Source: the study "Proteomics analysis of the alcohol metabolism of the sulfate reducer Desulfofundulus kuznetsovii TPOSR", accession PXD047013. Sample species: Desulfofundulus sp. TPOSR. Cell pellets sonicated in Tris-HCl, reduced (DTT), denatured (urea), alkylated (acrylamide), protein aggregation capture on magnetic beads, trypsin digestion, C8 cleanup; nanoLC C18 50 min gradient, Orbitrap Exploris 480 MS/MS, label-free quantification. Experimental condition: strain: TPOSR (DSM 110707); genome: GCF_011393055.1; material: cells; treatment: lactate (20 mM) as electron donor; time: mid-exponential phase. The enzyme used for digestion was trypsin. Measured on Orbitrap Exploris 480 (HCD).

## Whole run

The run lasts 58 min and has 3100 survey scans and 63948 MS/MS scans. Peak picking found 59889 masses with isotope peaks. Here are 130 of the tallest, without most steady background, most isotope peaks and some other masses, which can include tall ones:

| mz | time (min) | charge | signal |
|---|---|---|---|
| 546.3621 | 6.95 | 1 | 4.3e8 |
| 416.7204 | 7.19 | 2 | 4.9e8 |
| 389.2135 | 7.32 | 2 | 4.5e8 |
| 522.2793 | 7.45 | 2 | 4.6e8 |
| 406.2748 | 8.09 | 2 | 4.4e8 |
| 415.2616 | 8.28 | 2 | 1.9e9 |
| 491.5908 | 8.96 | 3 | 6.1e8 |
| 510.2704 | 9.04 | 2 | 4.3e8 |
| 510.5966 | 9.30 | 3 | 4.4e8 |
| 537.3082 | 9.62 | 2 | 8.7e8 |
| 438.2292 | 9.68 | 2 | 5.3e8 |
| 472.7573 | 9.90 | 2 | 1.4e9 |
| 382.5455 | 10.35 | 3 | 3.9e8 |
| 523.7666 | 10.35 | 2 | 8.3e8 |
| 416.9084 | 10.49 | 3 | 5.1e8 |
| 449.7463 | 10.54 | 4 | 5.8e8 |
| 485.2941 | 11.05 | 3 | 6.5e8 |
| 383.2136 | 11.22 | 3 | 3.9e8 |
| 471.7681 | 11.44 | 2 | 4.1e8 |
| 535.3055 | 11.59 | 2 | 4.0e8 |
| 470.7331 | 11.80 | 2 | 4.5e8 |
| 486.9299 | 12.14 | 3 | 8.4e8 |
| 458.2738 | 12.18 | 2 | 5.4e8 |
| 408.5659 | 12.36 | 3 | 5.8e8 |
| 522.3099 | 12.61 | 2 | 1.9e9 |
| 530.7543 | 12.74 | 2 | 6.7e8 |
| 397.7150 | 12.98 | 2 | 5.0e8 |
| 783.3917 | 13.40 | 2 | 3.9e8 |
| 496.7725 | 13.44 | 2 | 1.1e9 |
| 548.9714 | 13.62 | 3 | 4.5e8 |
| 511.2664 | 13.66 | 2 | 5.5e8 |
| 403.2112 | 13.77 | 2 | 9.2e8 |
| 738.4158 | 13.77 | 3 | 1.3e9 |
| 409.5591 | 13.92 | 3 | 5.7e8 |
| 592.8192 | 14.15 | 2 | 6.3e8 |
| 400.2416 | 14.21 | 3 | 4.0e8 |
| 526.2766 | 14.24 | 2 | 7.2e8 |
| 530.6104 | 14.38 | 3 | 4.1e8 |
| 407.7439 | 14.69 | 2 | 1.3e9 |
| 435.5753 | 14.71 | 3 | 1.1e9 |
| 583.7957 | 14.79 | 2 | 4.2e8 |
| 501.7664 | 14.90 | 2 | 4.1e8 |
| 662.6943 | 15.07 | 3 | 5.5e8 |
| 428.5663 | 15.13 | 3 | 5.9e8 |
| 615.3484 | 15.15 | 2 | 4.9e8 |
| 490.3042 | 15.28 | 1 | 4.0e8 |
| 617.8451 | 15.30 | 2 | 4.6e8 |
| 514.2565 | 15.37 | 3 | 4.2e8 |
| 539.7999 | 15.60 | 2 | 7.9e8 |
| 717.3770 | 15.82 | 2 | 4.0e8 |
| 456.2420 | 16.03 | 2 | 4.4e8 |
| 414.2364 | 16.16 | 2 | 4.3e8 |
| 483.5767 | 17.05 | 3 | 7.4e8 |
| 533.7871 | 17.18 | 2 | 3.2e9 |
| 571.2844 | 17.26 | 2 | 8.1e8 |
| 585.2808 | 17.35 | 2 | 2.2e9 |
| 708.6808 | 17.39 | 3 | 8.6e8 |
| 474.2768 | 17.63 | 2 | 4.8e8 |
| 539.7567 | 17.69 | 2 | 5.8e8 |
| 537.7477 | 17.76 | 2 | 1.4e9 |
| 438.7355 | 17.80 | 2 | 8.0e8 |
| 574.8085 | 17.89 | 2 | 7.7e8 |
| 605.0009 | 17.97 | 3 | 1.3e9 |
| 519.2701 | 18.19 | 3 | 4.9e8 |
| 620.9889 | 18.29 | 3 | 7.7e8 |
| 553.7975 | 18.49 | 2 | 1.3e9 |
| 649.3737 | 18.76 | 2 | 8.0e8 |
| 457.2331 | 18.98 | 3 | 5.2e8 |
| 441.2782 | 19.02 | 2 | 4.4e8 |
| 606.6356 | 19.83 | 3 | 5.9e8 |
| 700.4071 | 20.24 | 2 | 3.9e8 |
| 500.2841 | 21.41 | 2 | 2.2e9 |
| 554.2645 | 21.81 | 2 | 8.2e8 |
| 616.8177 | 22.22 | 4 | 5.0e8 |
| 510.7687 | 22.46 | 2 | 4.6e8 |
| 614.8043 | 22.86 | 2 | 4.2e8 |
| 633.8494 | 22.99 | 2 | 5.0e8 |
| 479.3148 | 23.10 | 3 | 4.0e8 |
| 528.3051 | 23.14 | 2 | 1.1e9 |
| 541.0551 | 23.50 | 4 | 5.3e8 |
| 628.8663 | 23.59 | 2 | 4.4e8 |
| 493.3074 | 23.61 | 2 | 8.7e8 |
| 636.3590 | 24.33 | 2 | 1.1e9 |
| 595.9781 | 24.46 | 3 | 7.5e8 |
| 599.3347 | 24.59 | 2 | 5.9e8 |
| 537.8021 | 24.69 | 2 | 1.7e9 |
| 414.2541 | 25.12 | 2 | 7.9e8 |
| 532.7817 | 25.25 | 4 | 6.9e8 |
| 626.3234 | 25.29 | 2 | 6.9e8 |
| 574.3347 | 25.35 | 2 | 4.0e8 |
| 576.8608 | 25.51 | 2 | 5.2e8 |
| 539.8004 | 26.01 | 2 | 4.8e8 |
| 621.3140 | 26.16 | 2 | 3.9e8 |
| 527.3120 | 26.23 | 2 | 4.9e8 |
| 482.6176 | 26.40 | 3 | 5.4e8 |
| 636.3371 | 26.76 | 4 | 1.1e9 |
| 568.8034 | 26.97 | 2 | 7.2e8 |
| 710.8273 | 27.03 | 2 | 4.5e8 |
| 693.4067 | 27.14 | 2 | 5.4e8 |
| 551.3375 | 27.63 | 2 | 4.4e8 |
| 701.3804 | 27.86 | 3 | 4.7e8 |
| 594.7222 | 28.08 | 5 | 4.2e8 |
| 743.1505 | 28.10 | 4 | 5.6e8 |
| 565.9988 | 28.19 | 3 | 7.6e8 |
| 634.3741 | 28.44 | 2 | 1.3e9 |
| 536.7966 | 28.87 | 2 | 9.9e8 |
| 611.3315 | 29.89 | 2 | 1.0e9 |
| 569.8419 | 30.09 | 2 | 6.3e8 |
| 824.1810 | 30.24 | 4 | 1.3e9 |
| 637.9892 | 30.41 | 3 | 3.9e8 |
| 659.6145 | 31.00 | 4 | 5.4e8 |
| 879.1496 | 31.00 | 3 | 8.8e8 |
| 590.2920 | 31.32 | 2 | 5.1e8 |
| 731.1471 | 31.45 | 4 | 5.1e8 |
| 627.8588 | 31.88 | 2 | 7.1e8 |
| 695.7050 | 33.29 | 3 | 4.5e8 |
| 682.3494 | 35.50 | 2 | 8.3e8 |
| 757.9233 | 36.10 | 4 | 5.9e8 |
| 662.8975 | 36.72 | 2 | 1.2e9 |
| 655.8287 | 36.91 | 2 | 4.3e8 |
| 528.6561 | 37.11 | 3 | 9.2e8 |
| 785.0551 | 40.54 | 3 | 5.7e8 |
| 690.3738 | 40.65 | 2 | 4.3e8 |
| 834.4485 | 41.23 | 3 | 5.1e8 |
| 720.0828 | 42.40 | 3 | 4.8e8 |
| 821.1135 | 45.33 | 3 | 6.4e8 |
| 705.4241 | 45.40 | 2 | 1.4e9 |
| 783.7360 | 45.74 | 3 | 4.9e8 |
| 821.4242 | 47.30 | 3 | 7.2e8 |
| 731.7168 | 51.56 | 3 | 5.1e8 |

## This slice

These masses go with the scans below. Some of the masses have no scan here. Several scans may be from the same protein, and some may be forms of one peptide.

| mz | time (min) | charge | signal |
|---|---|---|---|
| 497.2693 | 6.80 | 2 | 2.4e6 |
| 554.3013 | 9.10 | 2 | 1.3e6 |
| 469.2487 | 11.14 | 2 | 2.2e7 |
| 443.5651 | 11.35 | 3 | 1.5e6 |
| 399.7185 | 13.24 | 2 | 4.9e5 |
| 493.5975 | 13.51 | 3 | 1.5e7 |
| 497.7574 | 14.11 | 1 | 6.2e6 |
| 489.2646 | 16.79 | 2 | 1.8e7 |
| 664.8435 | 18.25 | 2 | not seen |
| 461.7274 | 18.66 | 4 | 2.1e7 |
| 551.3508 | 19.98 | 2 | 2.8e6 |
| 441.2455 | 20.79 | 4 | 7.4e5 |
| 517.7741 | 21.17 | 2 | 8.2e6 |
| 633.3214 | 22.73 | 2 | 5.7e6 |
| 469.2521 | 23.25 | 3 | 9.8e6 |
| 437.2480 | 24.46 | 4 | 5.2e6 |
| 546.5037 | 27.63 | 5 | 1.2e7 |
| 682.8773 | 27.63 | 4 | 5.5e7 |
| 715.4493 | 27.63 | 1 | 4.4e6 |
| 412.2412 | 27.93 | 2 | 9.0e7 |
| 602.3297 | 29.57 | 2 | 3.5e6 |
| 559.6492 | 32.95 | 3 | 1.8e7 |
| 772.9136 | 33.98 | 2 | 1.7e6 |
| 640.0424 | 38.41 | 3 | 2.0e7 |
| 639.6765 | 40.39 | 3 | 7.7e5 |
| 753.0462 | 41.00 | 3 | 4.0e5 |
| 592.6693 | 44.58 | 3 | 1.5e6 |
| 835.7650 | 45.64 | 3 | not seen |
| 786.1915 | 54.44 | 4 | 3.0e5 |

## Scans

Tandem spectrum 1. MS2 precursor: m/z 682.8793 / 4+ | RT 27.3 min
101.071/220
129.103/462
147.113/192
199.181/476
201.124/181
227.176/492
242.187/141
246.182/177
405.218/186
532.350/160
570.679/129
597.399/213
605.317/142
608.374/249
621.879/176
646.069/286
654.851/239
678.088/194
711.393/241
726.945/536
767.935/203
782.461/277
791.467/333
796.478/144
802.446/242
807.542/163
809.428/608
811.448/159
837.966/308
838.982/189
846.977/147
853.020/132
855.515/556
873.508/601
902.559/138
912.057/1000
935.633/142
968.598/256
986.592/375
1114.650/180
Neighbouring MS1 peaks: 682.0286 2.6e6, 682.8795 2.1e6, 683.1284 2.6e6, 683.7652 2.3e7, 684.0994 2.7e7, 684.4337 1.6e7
Suggested sequence: TRAVIITDSDHVILSAVQPETVAHR (90%)
Assigned peaks:
809.428,y7
405.218,y7(2+)
605.317,b11(2+)
654.851,b12(2+)
711.393,b13(2+)
767.935,b14(2+)
811.448,b15(2+)
846.977,b16(2+)
802.446,b15-H2O(2+)
837.966,b16-H2O(2+)
101.071,Q immonium
Probably mixed in: ILLKEPIKQLGEQTLVVK (3+, m/z 683.77): y1 147.113, b2 227.176, y2 246.182, b5 597.399, y8 873.508, b8 935.633, y9 986.592, y10 1114.650

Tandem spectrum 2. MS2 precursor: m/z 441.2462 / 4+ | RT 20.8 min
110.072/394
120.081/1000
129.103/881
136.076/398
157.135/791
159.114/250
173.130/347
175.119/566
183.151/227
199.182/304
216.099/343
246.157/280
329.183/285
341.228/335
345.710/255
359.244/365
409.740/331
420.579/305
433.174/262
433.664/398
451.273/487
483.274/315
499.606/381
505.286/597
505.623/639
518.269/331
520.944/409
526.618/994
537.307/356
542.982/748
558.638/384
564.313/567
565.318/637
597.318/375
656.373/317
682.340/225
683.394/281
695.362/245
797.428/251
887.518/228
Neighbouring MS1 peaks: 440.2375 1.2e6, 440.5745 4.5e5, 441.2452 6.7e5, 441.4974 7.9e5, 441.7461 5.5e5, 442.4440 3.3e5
Suggested sequence: AIRVEGGNFQLVM[Oxidation]RR (99%)
Assigned peaks:
175.119,y1
345.710,y5(2+)
409.740,y6(2+)
483.274,y7(2+)
597.318,y10(2+)
526.618,y13(3+)
564.313,y14(3+)
341.228,b3
683.394,b7
797.428,b8
451.273,y7-CH4SO(2+)
565.318,y10-CH4SO(2+)
157.135,a2
120.081,F immonium

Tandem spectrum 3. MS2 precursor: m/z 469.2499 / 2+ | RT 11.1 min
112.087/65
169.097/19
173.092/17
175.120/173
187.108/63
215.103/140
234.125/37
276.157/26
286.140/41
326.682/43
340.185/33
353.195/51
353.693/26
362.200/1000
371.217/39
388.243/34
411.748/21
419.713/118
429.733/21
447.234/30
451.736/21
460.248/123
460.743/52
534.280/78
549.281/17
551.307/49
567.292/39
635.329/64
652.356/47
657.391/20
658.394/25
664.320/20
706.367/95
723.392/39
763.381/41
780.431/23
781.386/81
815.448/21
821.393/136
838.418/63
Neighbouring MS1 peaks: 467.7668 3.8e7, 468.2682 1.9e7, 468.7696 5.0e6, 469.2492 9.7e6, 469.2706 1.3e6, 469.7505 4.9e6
Suggested sequence: VDATYGRR (99%)
Assigned peaks:
175.120,y1
388.243,y3
551.307,y4
276.157,y4(2+)
652.356,y5
326.682,y5(2+)
723.392,y6
362.200,y6(2+)
838.418,y7
419.713,y7(2+)
215.103,b2
286.140,b3
763.381,b7
371.217,y3-NH3
534.280,y4-NH3
635.329,y5-NH3
706.367,y6-NH3
353.195,y6-H2O(2+)
821.393,y7-NH3
187.108,a2
173.092,internal AT
112.087,R-NH3 immonium

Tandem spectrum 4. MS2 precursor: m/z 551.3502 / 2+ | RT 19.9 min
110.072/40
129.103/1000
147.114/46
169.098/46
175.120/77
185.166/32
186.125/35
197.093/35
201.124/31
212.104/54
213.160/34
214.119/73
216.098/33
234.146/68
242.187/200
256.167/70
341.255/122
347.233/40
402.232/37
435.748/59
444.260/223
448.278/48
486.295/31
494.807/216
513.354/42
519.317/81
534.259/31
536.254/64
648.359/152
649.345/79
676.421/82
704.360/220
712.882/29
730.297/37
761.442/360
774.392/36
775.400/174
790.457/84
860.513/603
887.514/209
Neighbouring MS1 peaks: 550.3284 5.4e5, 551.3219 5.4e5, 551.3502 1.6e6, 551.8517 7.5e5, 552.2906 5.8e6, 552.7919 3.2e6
Suggested sequence: LKVLEATLSK (99%)
Assigned peaks:
147.114,y1
234.146,y2
347.233,y3
448.278,y4
519.317,y5
648.359,y6
761.442,y7
860.513,y8
494.807,y9(2+)
242.187,b2
341.255,b3
129.103,y1-H2O
486.295,y9-NH3(2+)

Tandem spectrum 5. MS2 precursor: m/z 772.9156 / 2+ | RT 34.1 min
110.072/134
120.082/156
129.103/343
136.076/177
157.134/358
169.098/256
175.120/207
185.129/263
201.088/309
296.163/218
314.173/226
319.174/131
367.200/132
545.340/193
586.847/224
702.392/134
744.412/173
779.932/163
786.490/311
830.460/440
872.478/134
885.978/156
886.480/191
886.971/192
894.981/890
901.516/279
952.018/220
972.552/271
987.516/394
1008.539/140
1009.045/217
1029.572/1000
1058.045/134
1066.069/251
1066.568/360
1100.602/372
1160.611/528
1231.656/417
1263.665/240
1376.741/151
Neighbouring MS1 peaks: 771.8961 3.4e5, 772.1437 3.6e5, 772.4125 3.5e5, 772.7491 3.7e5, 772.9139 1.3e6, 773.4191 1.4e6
Suggested sequence: APLYIDDTAILSPR (90%)
Assigned peaks:
175.120,y1
987.516,y9
1100.602,y10
1263.665,y11
1376.741,y12
169.098,b2
136.076,Y immonium

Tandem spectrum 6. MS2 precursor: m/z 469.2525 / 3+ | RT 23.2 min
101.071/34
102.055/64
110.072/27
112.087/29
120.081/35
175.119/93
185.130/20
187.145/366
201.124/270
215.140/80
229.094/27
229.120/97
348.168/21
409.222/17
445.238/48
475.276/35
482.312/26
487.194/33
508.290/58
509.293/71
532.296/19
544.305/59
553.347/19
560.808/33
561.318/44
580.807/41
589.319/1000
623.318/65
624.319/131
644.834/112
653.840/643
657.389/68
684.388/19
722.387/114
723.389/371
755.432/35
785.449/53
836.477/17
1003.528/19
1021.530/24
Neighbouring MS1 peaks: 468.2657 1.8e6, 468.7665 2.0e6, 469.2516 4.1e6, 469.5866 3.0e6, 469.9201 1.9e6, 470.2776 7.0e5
Suggested sequence: VEGGNFQLVMRR (99%)
Assigned peaks:
175.119,y1
475.276,y7(2+)
532.296,y8(2+)
560.808,y9(2+)
589.319,y10(2+)
653.840,y11(2+)
229.120,b2
445.238,y3-NH3
544.305,y4-NH3
657.389,y5-NH3
785.449,y6-NH3
580.807,y10-NH3(2+)
644.834,y11-H2O(2+)
201.124,a2
229.094,internal GGN
101.071,Q immonium
102.055,E immonium
112.087,R-NH3 immonium
120.081,F immonium

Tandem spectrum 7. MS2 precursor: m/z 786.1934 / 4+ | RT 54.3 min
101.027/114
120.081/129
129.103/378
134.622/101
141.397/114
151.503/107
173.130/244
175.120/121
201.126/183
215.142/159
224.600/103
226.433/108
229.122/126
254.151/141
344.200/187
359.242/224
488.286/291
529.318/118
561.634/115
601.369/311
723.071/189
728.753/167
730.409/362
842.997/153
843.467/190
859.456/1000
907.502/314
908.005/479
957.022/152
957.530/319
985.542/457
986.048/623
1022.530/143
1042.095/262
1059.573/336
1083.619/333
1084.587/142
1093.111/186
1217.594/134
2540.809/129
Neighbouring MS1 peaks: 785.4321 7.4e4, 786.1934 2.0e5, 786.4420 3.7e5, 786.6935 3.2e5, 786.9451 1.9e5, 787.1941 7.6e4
Suggested sequence: LTFFKPAGVPLRDLEEVGLTVEELEAIR (90%)
Assigned peaks:
175.120,y1
359.242,y3
488.286,y4
601.369,y5
730.409,y6
859.456,y7
1059.573,y9
215.142,b2
907.502,b16(2+)
985.542,b18(2+)
1042.095,b19(2+)
344.200,b3-H2O
1083.619,b20-H2O(2+)
173.130,internal TV-CO
201.126,internal TV
254.151,internal GVP
120.081,F immonium
908.005,b16(2+) M+1
986.048,b18(2+) M+1

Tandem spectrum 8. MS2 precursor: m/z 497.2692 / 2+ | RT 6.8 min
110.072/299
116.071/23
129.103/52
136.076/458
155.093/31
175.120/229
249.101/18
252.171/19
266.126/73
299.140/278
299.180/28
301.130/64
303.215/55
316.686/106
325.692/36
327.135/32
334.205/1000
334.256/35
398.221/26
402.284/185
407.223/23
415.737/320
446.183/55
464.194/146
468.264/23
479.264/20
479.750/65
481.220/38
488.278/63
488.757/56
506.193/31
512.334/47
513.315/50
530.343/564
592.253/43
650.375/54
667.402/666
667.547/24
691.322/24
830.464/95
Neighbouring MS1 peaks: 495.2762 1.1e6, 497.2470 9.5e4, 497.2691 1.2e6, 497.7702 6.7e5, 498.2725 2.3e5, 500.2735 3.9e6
Suggested sequence: YYHQVKR (99%)
Assigned peaks:
175.120,y1
303.215,y2
402.284,y3
530.343,y4
667.402,y5
334.205,y5(2+)
830.464,y6
415.737,y6(2+)
327.135,b2
464.194,b3
592.253,b4
691.322,b5
512.334,y4-H2O
513.315,y4-NH3
650.375,y5-NH3
325.692,y5-NH3(2+)
407.223,y6-NH3(2+)
446.183,b3-H2O
299.140,a2
488.757,p-NH3(2+)
266.126,internal HQ
301.130,internal YH
110.072,H immonium
136.076,Y immonium

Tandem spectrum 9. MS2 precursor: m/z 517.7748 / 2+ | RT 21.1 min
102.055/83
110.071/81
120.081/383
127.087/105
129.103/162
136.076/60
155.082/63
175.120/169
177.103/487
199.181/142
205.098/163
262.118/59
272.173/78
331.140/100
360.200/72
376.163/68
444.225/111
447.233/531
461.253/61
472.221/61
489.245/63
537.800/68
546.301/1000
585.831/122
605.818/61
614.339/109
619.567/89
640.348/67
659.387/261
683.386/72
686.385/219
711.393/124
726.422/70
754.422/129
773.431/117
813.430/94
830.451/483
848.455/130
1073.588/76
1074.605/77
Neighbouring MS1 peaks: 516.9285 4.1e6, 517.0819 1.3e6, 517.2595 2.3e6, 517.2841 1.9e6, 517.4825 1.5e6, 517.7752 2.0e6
Suggested sequence: GFGNIVSANR (99%)
Assigned peaks:
175.120,y1
360.200,y3
447.233,y4
546.301,y5
659.387,y6
773.431,y7
830.451,y8
205.098,b2
262.118,b3
376.163,b4
489.245,b5
813.430,y8-NH3
472.221,b5-NH3
177.103,a2
461.253,a5
120.081,F immonium

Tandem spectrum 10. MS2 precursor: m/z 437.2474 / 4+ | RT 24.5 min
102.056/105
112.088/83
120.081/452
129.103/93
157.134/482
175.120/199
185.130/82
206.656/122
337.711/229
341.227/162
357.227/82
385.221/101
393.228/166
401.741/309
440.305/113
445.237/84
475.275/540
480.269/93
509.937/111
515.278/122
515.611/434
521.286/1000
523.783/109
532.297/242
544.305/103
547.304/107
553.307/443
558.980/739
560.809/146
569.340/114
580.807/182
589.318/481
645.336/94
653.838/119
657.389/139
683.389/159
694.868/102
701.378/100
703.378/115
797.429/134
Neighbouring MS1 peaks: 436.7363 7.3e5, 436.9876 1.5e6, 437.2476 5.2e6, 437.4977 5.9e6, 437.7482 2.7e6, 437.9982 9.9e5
Against scan 2, this peptide measures about 16.00 Da lighter. The peaks in common include that scan's b3, b7, b8 and y1. Moved by the same mass, divided by the ion's charge: that scan's y5(2+) to 337.711, y6(2+) to 401.741, y7(2+) to 475.275, y10(2+) to 589.318, y13(3+) to 521.286.
Suggested sequence: AIRVEGGNFQLVMRR (99%)
Assigned peaks:
175.120,y1
337.711,y5(2+)
401.741,y6(2+)
475.275,y7(2+)
532.297,y8(2+)
560.809,y9(2+)
589.318,y10(2+)
653.838,y11(2+)
703.378,y12(2+)
521.286,y13(3+)
558.980,y14(3+)
185.130,b2
341.227,b3
569.340,b5
683.389,b7
797.429,b8
445.237,y3-NH3
544.305,y4-NH3
657.389,y5-NH3
393.228,y6-NH3(2+)
523.783,y8-NH3(2+)
580.807,y10-NH3(2+)
694.868,y12-NH3(2+)
157.134,a2
385.221,internal RVE
102.056,E immonium
112.088,R-NH3 immonium
120.081,F immonium

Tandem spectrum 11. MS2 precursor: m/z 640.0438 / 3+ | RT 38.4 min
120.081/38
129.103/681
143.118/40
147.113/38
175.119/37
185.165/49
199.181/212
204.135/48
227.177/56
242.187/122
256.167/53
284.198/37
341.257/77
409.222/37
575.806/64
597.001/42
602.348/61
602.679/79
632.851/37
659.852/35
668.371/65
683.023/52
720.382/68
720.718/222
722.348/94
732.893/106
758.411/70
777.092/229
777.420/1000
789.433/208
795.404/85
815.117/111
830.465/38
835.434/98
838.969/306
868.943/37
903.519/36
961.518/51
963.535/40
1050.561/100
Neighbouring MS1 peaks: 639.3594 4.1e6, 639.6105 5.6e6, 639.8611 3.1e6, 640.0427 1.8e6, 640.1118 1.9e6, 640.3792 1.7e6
Against scan 4, this peptide measures about 816.42 Da heavier. Shared peaks include that scan's b2, b3 and y1. Moved by the same mass: scan 4's y2 to 1050.561 (y9 here).
Suggested sequence: LKVLEATLSKIEQNFGK (99%)
Assigned peaks:
147.113,y1
204.135,y2
722.348,y6
835.434,y7
963.535,y8
1050.561,y9
632.851,y11(2+)
668.371,y12(2+)
732.893,y13(2+)
789.433,y14(2+)
838.969,y15(2+)
602.348,y16(3+)
242.187,b2
341.257,b3
129.103,y1-H2O
659.852,y12-NH3(2+)
120.081,F immonium
602.679,y16(3+) M+1

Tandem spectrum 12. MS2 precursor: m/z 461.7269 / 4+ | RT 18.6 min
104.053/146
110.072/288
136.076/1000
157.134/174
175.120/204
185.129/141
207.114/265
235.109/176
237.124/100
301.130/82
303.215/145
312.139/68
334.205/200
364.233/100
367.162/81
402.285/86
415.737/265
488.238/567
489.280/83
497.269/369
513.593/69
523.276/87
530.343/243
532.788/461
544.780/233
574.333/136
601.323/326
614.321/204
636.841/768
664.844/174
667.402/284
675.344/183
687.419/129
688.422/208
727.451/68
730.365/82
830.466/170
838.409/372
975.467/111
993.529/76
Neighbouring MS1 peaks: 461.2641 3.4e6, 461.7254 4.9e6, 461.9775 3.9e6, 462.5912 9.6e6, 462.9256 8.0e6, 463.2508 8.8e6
Compared with scan 8, the neutral mass is about 850.35 Da heavier. Recurring here: scan 8's y1, y2, y3, y4, y5, y5(2+), y6 and y6(2+).
Suggested sequence: EGTPMTYAYYHQVKR (99%)
Assigned peaks:
175.120,y1
303.215,y2
402.285,y3
530.343,y4
667.402,y5
334.205,y5(2+)
830.466,y6
415.737,y6(2+)
993.529,y7
497.269,y7(2+)
532.788,y8(2+)
614.321,y9(2+)
664.844,y10(2+)
730.365,y11(2+)
367.162,b4-H2O
207.114,internal YA-CO
235.109,internal YA
301.130,internal YH
104.053,M immonium
110.072,H immonium
136.076,Y immonium
Probably mixed in: IALLHYADGEKR (3+, m/z 462.59): b2 185.129, y4 489.280, y6 675.344, y7 838.409, y8 975.467

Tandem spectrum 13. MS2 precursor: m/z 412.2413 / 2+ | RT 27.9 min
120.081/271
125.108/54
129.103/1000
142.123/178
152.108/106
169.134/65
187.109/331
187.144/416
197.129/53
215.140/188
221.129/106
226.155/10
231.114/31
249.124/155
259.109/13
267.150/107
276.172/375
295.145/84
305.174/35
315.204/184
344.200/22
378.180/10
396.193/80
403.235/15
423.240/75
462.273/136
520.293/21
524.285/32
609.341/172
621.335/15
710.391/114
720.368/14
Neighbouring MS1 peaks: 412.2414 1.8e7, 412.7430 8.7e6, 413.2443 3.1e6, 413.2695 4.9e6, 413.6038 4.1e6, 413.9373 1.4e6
Suggested sequence: LTFFKPA (99%)
Assigned peaks:
187.109,y2
315.204,y3
462.273,y4
609.341,y5
305.174,y5(2+)
710.391,y6
215.140,b2
197.129,b2-H2O
344.200,b3-H2O
187.144,a2
403.235,p-H2O(2+)
221.129,internal TF-CO
226.155,internal KP
231.114,internal TF-H2O
249.124,internal TF
267.150,internal FF-CO
276.172,internal FK
295.145,internal FF
378.180,internal TFF-H2O
396.193,internal TFF
423.240,internal FFK
520.293,internal FFKP
524.285,internal TFFK
120.081,F immonium

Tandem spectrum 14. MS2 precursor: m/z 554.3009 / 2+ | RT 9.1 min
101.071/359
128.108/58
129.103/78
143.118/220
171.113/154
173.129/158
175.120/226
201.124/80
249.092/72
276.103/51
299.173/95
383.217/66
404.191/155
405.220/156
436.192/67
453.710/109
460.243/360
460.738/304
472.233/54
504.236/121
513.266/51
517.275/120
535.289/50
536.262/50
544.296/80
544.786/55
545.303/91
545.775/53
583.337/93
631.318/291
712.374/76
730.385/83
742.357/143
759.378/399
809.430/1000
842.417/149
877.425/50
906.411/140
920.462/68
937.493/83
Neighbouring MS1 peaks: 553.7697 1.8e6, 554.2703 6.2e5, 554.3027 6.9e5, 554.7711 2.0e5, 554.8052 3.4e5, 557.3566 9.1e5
Suggested sequence: AVQPETVAHR (99%)
Assigned peaks:
175.120,y1
383.217,y3
583.337,y5
712.374,y6
809.430,y7
405.220,y7(2+)
937.493,y8
171.113,b2
299.173,b3
920.462,y8-NH3
460.243,y8-H2O(2+)
460.738,y8-NH3(2+)
143.118,a2
545.303,p-H2O(2+)
173.129,internal TV-CO
201.124,internal TV
101.071,Q immonium

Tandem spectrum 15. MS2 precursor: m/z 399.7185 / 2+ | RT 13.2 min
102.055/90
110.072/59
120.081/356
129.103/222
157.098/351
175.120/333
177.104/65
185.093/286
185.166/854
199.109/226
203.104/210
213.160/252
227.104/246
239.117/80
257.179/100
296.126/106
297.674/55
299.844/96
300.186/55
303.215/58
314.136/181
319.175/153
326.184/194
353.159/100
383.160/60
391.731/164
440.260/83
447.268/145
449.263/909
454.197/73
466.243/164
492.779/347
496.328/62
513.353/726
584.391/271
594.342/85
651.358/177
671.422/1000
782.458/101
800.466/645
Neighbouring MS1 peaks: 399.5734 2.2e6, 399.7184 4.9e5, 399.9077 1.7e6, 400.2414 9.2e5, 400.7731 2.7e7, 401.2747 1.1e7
Suggested sequence: FGFKSGR (98%)
Assigned peaks:
175.120,y1
319.175,y3
447.268,y4
594.342,y5
297.674,y5(2+)
651.358,y6
326.184,y6(2+)
177.104,a2
120.081,F immonium

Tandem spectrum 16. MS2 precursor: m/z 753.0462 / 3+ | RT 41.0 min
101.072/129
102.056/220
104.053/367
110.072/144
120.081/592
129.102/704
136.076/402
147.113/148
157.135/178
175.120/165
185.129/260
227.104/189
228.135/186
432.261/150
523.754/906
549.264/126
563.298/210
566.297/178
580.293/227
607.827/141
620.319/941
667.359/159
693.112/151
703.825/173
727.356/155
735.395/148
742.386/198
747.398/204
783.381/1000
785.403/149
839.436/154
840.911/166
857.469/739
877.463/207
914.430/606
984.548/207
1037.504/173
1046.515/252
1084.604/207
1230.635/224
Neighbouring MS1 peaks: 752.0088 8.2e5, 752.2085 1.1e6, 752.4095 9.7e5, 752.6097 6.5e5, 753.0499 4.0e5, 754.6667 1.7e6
Suggested sequence: LAPPFKQADFDIMYGMGISR (90%)
Assigned peaks:
175.120,y1
432.261,y4
563.298,y5
620.319,y6
783.381,y7
914.430,y8
185.129,b2
1230.635,b11
157.135,a2
101.072,Q immonium
104.053,M immonium
120.081,F immonium
136.076,Y immonium

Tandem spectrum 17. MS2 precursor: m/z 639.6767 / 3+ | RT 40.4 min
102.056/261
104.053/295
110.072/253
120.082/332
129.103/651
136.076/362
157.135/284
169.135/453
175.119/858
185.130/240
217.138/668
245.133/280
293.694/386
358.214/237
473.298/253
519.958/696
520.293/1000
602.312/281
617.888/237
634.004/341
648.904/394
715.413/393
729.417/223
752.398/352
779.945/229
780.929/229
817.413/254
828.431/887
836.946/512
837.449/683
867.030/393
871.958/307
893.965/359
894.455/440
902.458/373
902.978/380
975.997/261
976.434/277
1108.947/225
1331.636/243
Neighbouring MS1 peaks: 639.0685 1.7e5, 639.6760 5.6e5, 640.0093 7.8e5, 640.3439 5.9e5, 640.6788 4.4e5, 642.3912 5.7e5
Suggested sequence: LMDEAERMILELAARR (90%)
Assigned peaks:
175.119,y1
473.298,y4
293.694,y5(2+)
715.413,y6
358.214,y6(2+)
519.958,y13(3+)
836.946,y14(2+)
902.458,y15(2+)
245.133,b2
976.434,b8
1331.636,b11
871.958,b15(2+)
828.431,y14-NH3(2+)
893.965,y15-NH3(2+)
217.138,a2
634.004,p-NH3(3+)
157.135,internal LA-CO
185.130,internal LA
102.056,E immonium
104.053,M immonium
520.293,y13(3+) M+1
837.449,y14(2+) M+1

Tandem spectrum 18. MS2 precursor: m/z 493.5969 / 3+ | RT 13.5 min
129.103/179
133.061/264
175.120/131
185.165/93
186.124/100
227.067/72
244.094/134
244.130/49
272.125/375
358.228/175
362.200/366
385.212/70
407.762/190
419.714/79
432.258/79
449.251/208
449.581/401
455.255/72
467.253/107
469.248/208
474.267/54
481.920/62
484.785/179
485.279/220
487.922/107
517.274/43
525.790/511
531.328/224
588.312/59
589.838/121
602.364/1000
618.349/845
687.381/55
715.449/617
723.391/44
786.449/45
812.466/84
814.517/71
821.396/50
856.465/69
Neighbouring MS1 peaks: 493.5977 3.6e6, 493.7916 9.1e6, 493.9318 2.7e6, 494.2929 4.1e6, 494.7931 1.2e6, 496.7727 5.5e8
Relative to scan 3, the neutral mass is about 541.28 Da heavier. Shared peaks include scan 3's y1, y6, y6(2+) and y7(2+).
Suggested sequence: DQGKLVDATYGRR (99%)
Assigned peaks:
175.120,y1
723.391,y6
362.200,y6(2+)
419.714,y7(2+)
469.248,y8(2+)
525.790,y9(2+)
589.838,y10(2+)
618.349,y11(2+)
455.255,y12(3+)
244.094,b2
821.396,y7-NH3
517.274,y9-NH3(2+)
227.067,b2-NH3
487.922,p-NH3(3+)

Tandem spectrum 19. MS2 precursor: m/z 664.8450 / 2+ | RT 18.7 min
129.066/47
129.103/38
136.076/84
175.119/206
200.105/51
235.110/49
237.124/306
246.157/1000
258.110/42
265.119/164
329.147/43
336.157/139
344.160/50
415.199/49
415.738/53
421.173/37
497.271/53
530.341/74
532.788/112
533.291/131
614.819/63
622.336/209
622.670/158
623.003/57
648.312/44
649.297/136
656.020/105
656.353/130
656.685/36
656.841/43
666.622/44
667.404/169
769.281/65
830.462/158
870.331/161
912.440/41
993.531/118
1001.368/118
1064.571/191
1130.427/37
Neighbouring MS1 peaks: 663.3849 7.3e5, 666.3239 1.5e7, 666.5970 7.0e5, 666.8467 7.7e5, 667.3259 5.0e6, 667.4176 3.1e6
Relative to scan 8, this peptide measures about 335.15 Da heavier. Shared peaks include that scan's y1, y4, y5, y6 and y6(2+).
Suggested sequence: TYAYYHQVKR (99%)
Assigned peaks:
175.119,y1
530.341,y4
667.404,y5
830.462,y6
415.738,y6(2+)
993.531,y7
497.271,y7(2+)
1064.571,y8
532.788,y8(2+)
265.119,b2
336.157,b3
237.124,a2
136.076,Y immonium
533.291,y8(2+) M+1

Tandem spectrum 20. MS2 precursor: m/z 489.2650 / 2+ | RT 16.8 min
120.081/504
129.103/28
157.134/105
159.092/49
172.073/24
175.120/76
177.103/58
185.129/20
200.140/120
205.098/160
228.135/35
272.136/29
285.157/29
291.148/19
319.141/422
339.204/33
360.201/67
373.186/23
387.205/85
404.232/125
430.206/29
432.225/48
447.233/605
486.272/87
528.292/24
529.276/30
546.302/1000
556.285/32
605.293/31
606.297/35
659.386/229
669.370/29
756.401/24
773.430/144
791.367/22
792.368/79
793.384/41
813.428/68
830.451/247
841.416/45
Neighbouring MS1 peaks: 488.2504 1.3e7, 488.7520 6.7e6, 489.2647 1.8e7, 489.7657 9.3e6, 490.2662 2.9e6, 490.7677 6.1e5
Compared with scan 9, this peptide measures about 57.02 Da lighter. Shared peaks include that scan's y1, y3, y4, y5, y6, y7 and y8. Moved by the same mass: that scan's b3 to 205.098 (b2 here), b4 to 319.141 (b3 here), b5 to 432.225 (b4 here).
Suggested sequence: FGNIVSANR (99%)
Assigned peaks:
175.120,y1
360.201,y3
447.233,y4
546.302,y5
659.386,y6
773.430,y7
830.451,y8
205.098,b2
319.141,b3
432.225,b4
272.136,y2-NH3
430.206,y4-NH3
528.292,y5-H2O
529.276,y5-NH3
756.401,y7-NH3
813.428,y8-NH3
177.103,a2
291.148,a3
404.232,a4
172.073,internal GN
200.140,internal NI-CO
228.135,internal NI
285.157,internal GNI
120.081,F immonium

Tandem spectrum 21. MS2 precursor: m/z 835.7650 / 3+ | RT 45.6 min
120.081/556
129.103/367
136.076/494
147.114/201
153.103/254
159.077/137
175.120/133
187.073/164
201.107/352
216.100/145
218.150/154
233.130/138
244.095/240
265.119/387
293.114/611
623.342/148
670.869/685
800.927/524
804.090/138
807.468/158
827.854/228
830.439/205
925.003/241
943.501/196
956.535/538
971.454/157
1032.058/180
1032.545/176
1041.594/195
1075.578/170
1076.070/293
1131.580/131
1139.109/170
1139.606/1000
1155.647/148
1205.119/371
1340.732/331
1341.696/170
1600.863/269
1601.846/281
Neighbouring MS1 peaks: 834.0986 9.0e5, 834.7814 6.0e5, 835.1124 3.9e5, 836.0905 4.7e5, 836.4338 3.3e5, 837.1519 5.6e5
Suggested sequence: YELSQNGLPYPAEHVLAYLEAK (90%)
Assigned peaks:
147.114,y1
218.150,y2
623.342,y5
807.468,y7
1340.732,y12
670.869,y12(2+)
1600.863,y14
800.927,y14(2+)
293.114,b2
129.103,y1-H2O
265.119,a2
136.076,Y immonium

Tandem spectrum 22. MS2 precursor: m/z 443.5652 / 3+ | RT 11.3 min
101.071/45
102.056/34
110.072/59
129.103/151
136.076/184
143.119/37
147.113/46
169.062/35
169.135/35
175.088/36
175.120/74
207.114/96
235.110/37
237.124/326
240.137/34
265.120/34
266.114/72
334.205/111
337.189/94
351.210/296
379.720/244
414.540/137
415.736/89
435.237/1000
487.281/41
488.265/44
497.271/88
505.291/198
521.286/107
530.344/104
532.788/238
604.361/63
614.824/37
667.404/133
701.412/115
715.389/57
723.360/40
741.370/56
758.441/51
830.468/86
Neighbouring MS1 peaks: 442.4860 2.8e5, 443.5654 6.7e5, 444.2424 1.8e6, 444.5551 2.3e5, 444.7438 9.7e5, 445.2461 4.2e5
Same neutral mass as scan 19, at another charge, but 7 min earlier. Shared peaks include scan 19's b2, y1, y4, y5, y6, y6(2+), y7(2+) and y8(2+).
Suggested sequence: TYAYYHQVKR (99%)
Assigned peaks:
175.120,y1
530.344,y4
667.404,y5
334.205,y5(2+)
830.468,y6
415.736,y6(2+)
497.271,y7(2+)
532.788,y8(2+)
265.120,b2
237.124,a2
101.071,Q immonium
110.072,H immonium
136.076,Y immonium

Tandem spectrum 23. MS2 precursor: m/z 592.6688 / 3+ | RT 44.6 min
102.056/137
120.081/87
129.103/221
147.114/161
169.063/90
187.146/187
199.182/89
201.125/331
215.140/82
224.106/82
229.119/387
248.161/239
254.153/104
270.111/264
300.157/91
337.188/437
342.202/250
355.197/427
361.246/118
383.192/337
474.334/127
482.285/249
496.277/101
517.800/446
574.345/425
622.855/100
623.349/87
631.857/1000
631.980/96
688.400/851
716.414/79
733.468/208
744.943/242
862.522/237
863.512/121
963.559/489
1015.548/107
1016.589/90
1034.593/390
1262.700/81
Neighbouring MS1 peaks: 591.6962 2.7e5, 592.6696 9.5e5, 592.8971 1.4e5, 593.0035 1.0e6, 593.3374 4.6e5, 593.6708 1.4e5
Suggested sequence: unidentified

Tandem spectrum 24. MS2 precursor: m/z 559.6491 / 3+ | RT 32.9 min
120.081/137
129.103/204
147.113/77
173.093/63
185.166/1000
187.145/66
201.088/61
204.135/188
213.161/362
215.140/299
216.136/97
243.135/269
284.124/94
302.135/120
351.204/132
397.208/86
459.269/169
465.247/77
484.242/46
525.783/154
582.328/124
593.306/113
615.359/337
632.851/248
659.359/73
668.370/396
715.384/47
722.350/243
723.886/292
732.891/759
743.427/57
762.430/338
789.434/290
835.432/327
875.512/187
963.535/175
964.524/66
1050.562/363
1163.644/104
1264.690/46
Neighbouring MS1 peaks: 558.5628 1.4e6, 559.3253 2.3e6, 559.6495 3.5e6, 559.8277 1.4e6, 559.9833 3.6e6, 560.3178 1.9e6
Compared with scan 11, the neutral mass is about 241.18 Da lighter. Shared peaks include scan 11's y6, y7, y8, y9, y11(2+), y12(2+), y13(2+) and y14(2+).
Suggested sequence: VLEATLSKIEQNFGK (99%)
Assigned peaks:
147.113,y1
204.135,y2
351.204,y3
465.247,y4
593.306,y5
722.350,y6
835.432,y7
963.535,y8
1050.562,y9
525.783,y9(2+)
1163.644,y10
582.328,y10(2+)
1264.690,y11
632.851,y11(2+)
668.370,y12(2+)
732.891,y13(2+)
789.434,y14(2+)
213.161,b2
129.103,y1-H2O
659.359,y12-H2O(2+)
723.886,y13-H2O(2+)
185.166,a2
173.093,internal AT
187.145,internal TL-CO
201.088,internal EA
215.140,internal TL
216.136,internal SK
284.124,internal EAT-H2O
302.135,internal EAT
120.081,F immonium
Probably mixed in: EIIFGVGGGIR (2+, m/z 559.32): b2 243.135, y5 459.269, y7 615.359, y8 762.430, y9 875.512

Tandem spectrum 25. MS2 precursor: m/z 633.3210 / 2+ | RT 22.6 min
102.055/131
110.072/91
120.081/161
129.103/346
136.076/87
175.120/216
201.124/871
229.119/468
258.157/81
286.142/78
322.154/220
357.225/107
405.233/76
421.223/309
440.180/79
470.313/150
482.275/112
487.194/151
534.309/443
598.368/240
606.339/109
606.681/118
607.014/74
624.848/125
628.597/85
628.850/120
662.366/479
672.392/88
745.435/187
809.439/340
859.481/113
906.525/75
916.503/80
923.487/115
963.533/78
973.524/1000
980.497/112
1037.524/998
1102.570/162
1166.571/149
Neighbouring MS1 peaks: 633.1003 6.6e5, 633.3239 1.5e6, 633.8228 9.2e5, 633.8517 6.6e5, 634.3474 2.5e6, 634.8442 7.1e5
Suggested sequence: VEGGNFQLVM[Oxidation]R (99%)
Assigned peaks:
175.120,y1
322.154,y2
421.223,y3
534.309,y4
662.366,y5
809.439,y6
923.487,y7
980.497,y8
1037.524,y9
1166.571,y10
229.119,b2
286.142,b3
258.157,y2-CH4SO
357.225,y3-CH4SO
470.313,y4-CH4SO
598.368,y5-CH4SO
745.435,y6-CH4SO
859.481,y7-CH4SO
916.503,y8-CH4SO
973.524,y9-CH4SO
1102.570,y10-CH4SO
440.180,b5-NH3
201.124,a2
102.055,E immonium
120.081,F immonium

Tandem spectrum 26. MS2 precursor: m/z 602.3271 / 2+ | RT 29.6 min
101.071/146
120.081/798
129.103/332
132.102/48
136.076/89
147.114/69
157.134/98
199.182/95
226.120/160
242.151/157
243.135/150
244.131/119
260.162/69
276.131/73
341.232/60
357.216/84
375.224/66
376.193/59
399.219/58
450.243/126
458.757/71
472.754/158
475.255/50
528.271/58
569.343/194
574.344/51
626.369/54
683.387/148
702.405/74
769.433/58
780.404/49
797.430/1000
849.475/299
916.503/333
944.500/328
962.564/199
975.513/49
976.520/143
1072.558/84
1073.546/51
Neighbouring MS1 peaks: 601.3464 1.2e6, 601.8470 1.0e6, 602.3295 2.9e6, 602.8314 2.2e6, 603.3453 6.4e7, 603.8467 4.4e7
Compared with scan 10, the neutral mass is about 542.32 Da lighter. Shared peaks include that scan's b3, b5, b7 and b8.
Suggested sequence: AIRVEGGNFQL (90%)
Assigned peaks:
132.102,y1
260.162,y2
341.232,b3
569.343,b5
626.369,b6
683.387,b7
797.430,b8
399.219,b8(2+)
944.500,b9
472.754,b9(2+)
1072.558,b10
242.151,y2-H2O
243.135,y2-NH3
780.404,b8-NH3
528.271,b10-NH3(2+)
157.134,a2
769.433,a8
916.503,a9
101.071,Q immonium
120.081,F immonium

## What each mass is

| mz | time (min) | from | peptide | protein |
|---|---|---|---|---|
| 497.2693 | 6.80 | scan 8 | YYHQVKR | NADH-FMN oxidoreductase RutF, flavin reductase (DIM6/NTAB) family (A0A1M6G5Z1) |
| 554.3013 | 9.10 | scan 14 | AVQPETVAHR | Putative regulatory protein SAMN02745219_00477 (A0A1M6BQF0) |
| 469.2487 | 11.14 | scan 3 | VDATYGRR | Putative regulatory protein SAMN02745219_00477 (A0A1M6BQF0) |
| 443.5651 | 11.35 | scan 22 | TYAYYHQVKR | NADH-FMN oxidoreductase RutF, flavin reductase (DIM6/NTAB) family (A0A1M6G5Z1) |
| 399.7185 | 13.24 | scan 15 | FGFKSGR | NADH-FMN oxidoreductase RutF, flavin reductase (DIM6/NTAB) family (A0A1M6G5Z1) |
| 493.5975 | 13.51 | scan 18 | DQGKLVDATYGRR | Putative regulatory protein SAMN02745219_00477 (A0A1M6BQF0) |
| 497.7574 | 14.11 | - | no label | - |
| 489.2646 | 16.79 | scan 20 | FGNIVSANR | Putative regulatory protein SAMN02745219_00477 (A0A1M6BQF0) |
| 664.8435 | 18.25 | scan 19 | TYAYYHQVKR | NADH-FMN oxidoreductase RutF, flavin reductase (DIM6/NTAB) family (A0A1M6G5Z1) |
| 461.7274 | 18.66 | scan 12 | EGTPMTYAYYHQVKR | NADH-FMN oxidoreductase RutF, flavin reductase (DIM6/NTAB) family (A0A1M6G5Z1) |
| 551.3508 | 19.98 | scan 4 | LKVLEATLSK | recA |
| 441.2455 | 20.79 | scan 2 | AIRVEGGNFQLVM[Oxidation]RR | UPF0251 protein SAMN02745219_01049 (A0A1M6DY21) |
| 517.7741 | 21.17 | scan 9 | GFGNIVSANR | Putative regulatory protein SAMN02745219_00477 (A0A1M6BQF0) |
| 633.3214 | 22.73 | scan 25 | VEGGNFQLVM[Oxidation]R | UPF0251 protein SAMN02745219_01049 (A0A1M6DY21) |
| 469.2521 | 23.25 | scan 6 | VEGGNFQLVMRR | UPF0251 protein SAMN02745219_01049 (A0A1M6DY21) |
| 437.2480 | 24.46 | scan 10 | AIRVEGGNFQLVMRR | UPF0251 protein SAMN02745219_01049 (A0A1M6DY21) |
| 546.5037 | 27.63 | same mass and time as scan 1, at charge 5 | TRAVIITDSDHVILSAVQPETVAHR | Putative regulatory protein SAMN02745219_00477 (A0A1M6BQF0) |
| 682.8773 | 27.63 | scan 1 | TRAVIITDSDHVILSAVQPETVAHR | Putative regulatory protein SAMN02745219_00477 (A0A1M6BQF0) |
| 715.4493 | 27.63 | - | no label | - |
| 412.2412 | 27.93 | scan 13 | LTFFKPA | UPF0251 protein SAMN02745219_01049 (A0A1M6DY21) |
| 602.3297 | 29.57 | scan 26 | AIRVEGGNFQL | UPF0251 protein SAMN02745219_01049 (A0A1M6DY21) |
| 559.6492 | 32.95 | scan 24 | VLEATLSKIEQNFGK | recA |
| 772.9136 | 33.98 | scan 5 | APLYIDDTAILSPR | Replicative DNA helicase (A0A1M6D4N8) |
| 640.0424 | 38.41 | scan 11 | LKVLEATLSKIEQNFGK | recA |
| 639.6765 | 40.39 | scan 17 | LMDEAERMILELAARR | Replicative DNA helicase (A0A1M6D4N8) |
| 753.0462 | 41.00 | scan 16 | LAPPFKQADFDIMYGMGISR | recA |
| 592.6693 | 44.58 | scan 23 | no label | - |
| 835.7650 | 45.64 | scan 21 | YELSQNGLPYPAEHVLAYLEAK | NADH-FMN oxidoreductase RutF, flavin reductase (DIM6/NTAB) family (A0A1M6G5Z1) |
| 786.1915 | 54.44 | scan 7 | LTFFKPAGVPLRDLEEVGLTVEELEAIR | UPF0251 protein SAMN02745219_01049 (A0A1M6DY21) |

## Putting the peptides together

- Scans 1, 3, 9, 14, 18 and 20: 6 peptides of Putative regulatory protein SAMN02745219_00477 (SAMN02745219_00477, A0A1M6BQF0, Desulfofundulus thermosubterraneus). These scans cover residues 9-18 and 39-76 of its 93 residues.
- Scans 2, 6, 7, 10, 13, 25 and 26: 6 peptides of UPF0251 protein SAMN02745219_01049 (SAMN02745219_01049, A0A1M6DY21, Desulfofundulus thermosubterraneus). These scans cover residues 16-43 and 86-100 of its 161 residues.
- Scans 4, 11, 16 and 24: 4 peptides of Protein RecA (recA, A0A1M6B8S5, Desulfofundulus thermosubterraneus). These scans cover residues 21-37 and 265-284 of its 358 residues.
- Scans 5 and 17: 2 peptides of Replicative DNA helicase (SAMN02745219_00818, A0A1M6D4N8, Desulfofundulus thermosubterraneus). These scans cover residues 135-150 and 282-295 of its 585 residues.
- Scans 8, 12, 15, 19, 21 and 22: 5 peptides of NADH-FMN oxidoreductase RutF, flavin reductase (DIM6/NTAB) family (SAMN02745219_01641, A0A1M6G5Z1, Desulfofundulus thermosubterraneus). These scans cover residues 79-85, 95-116 and 141-155 of its 228 residues.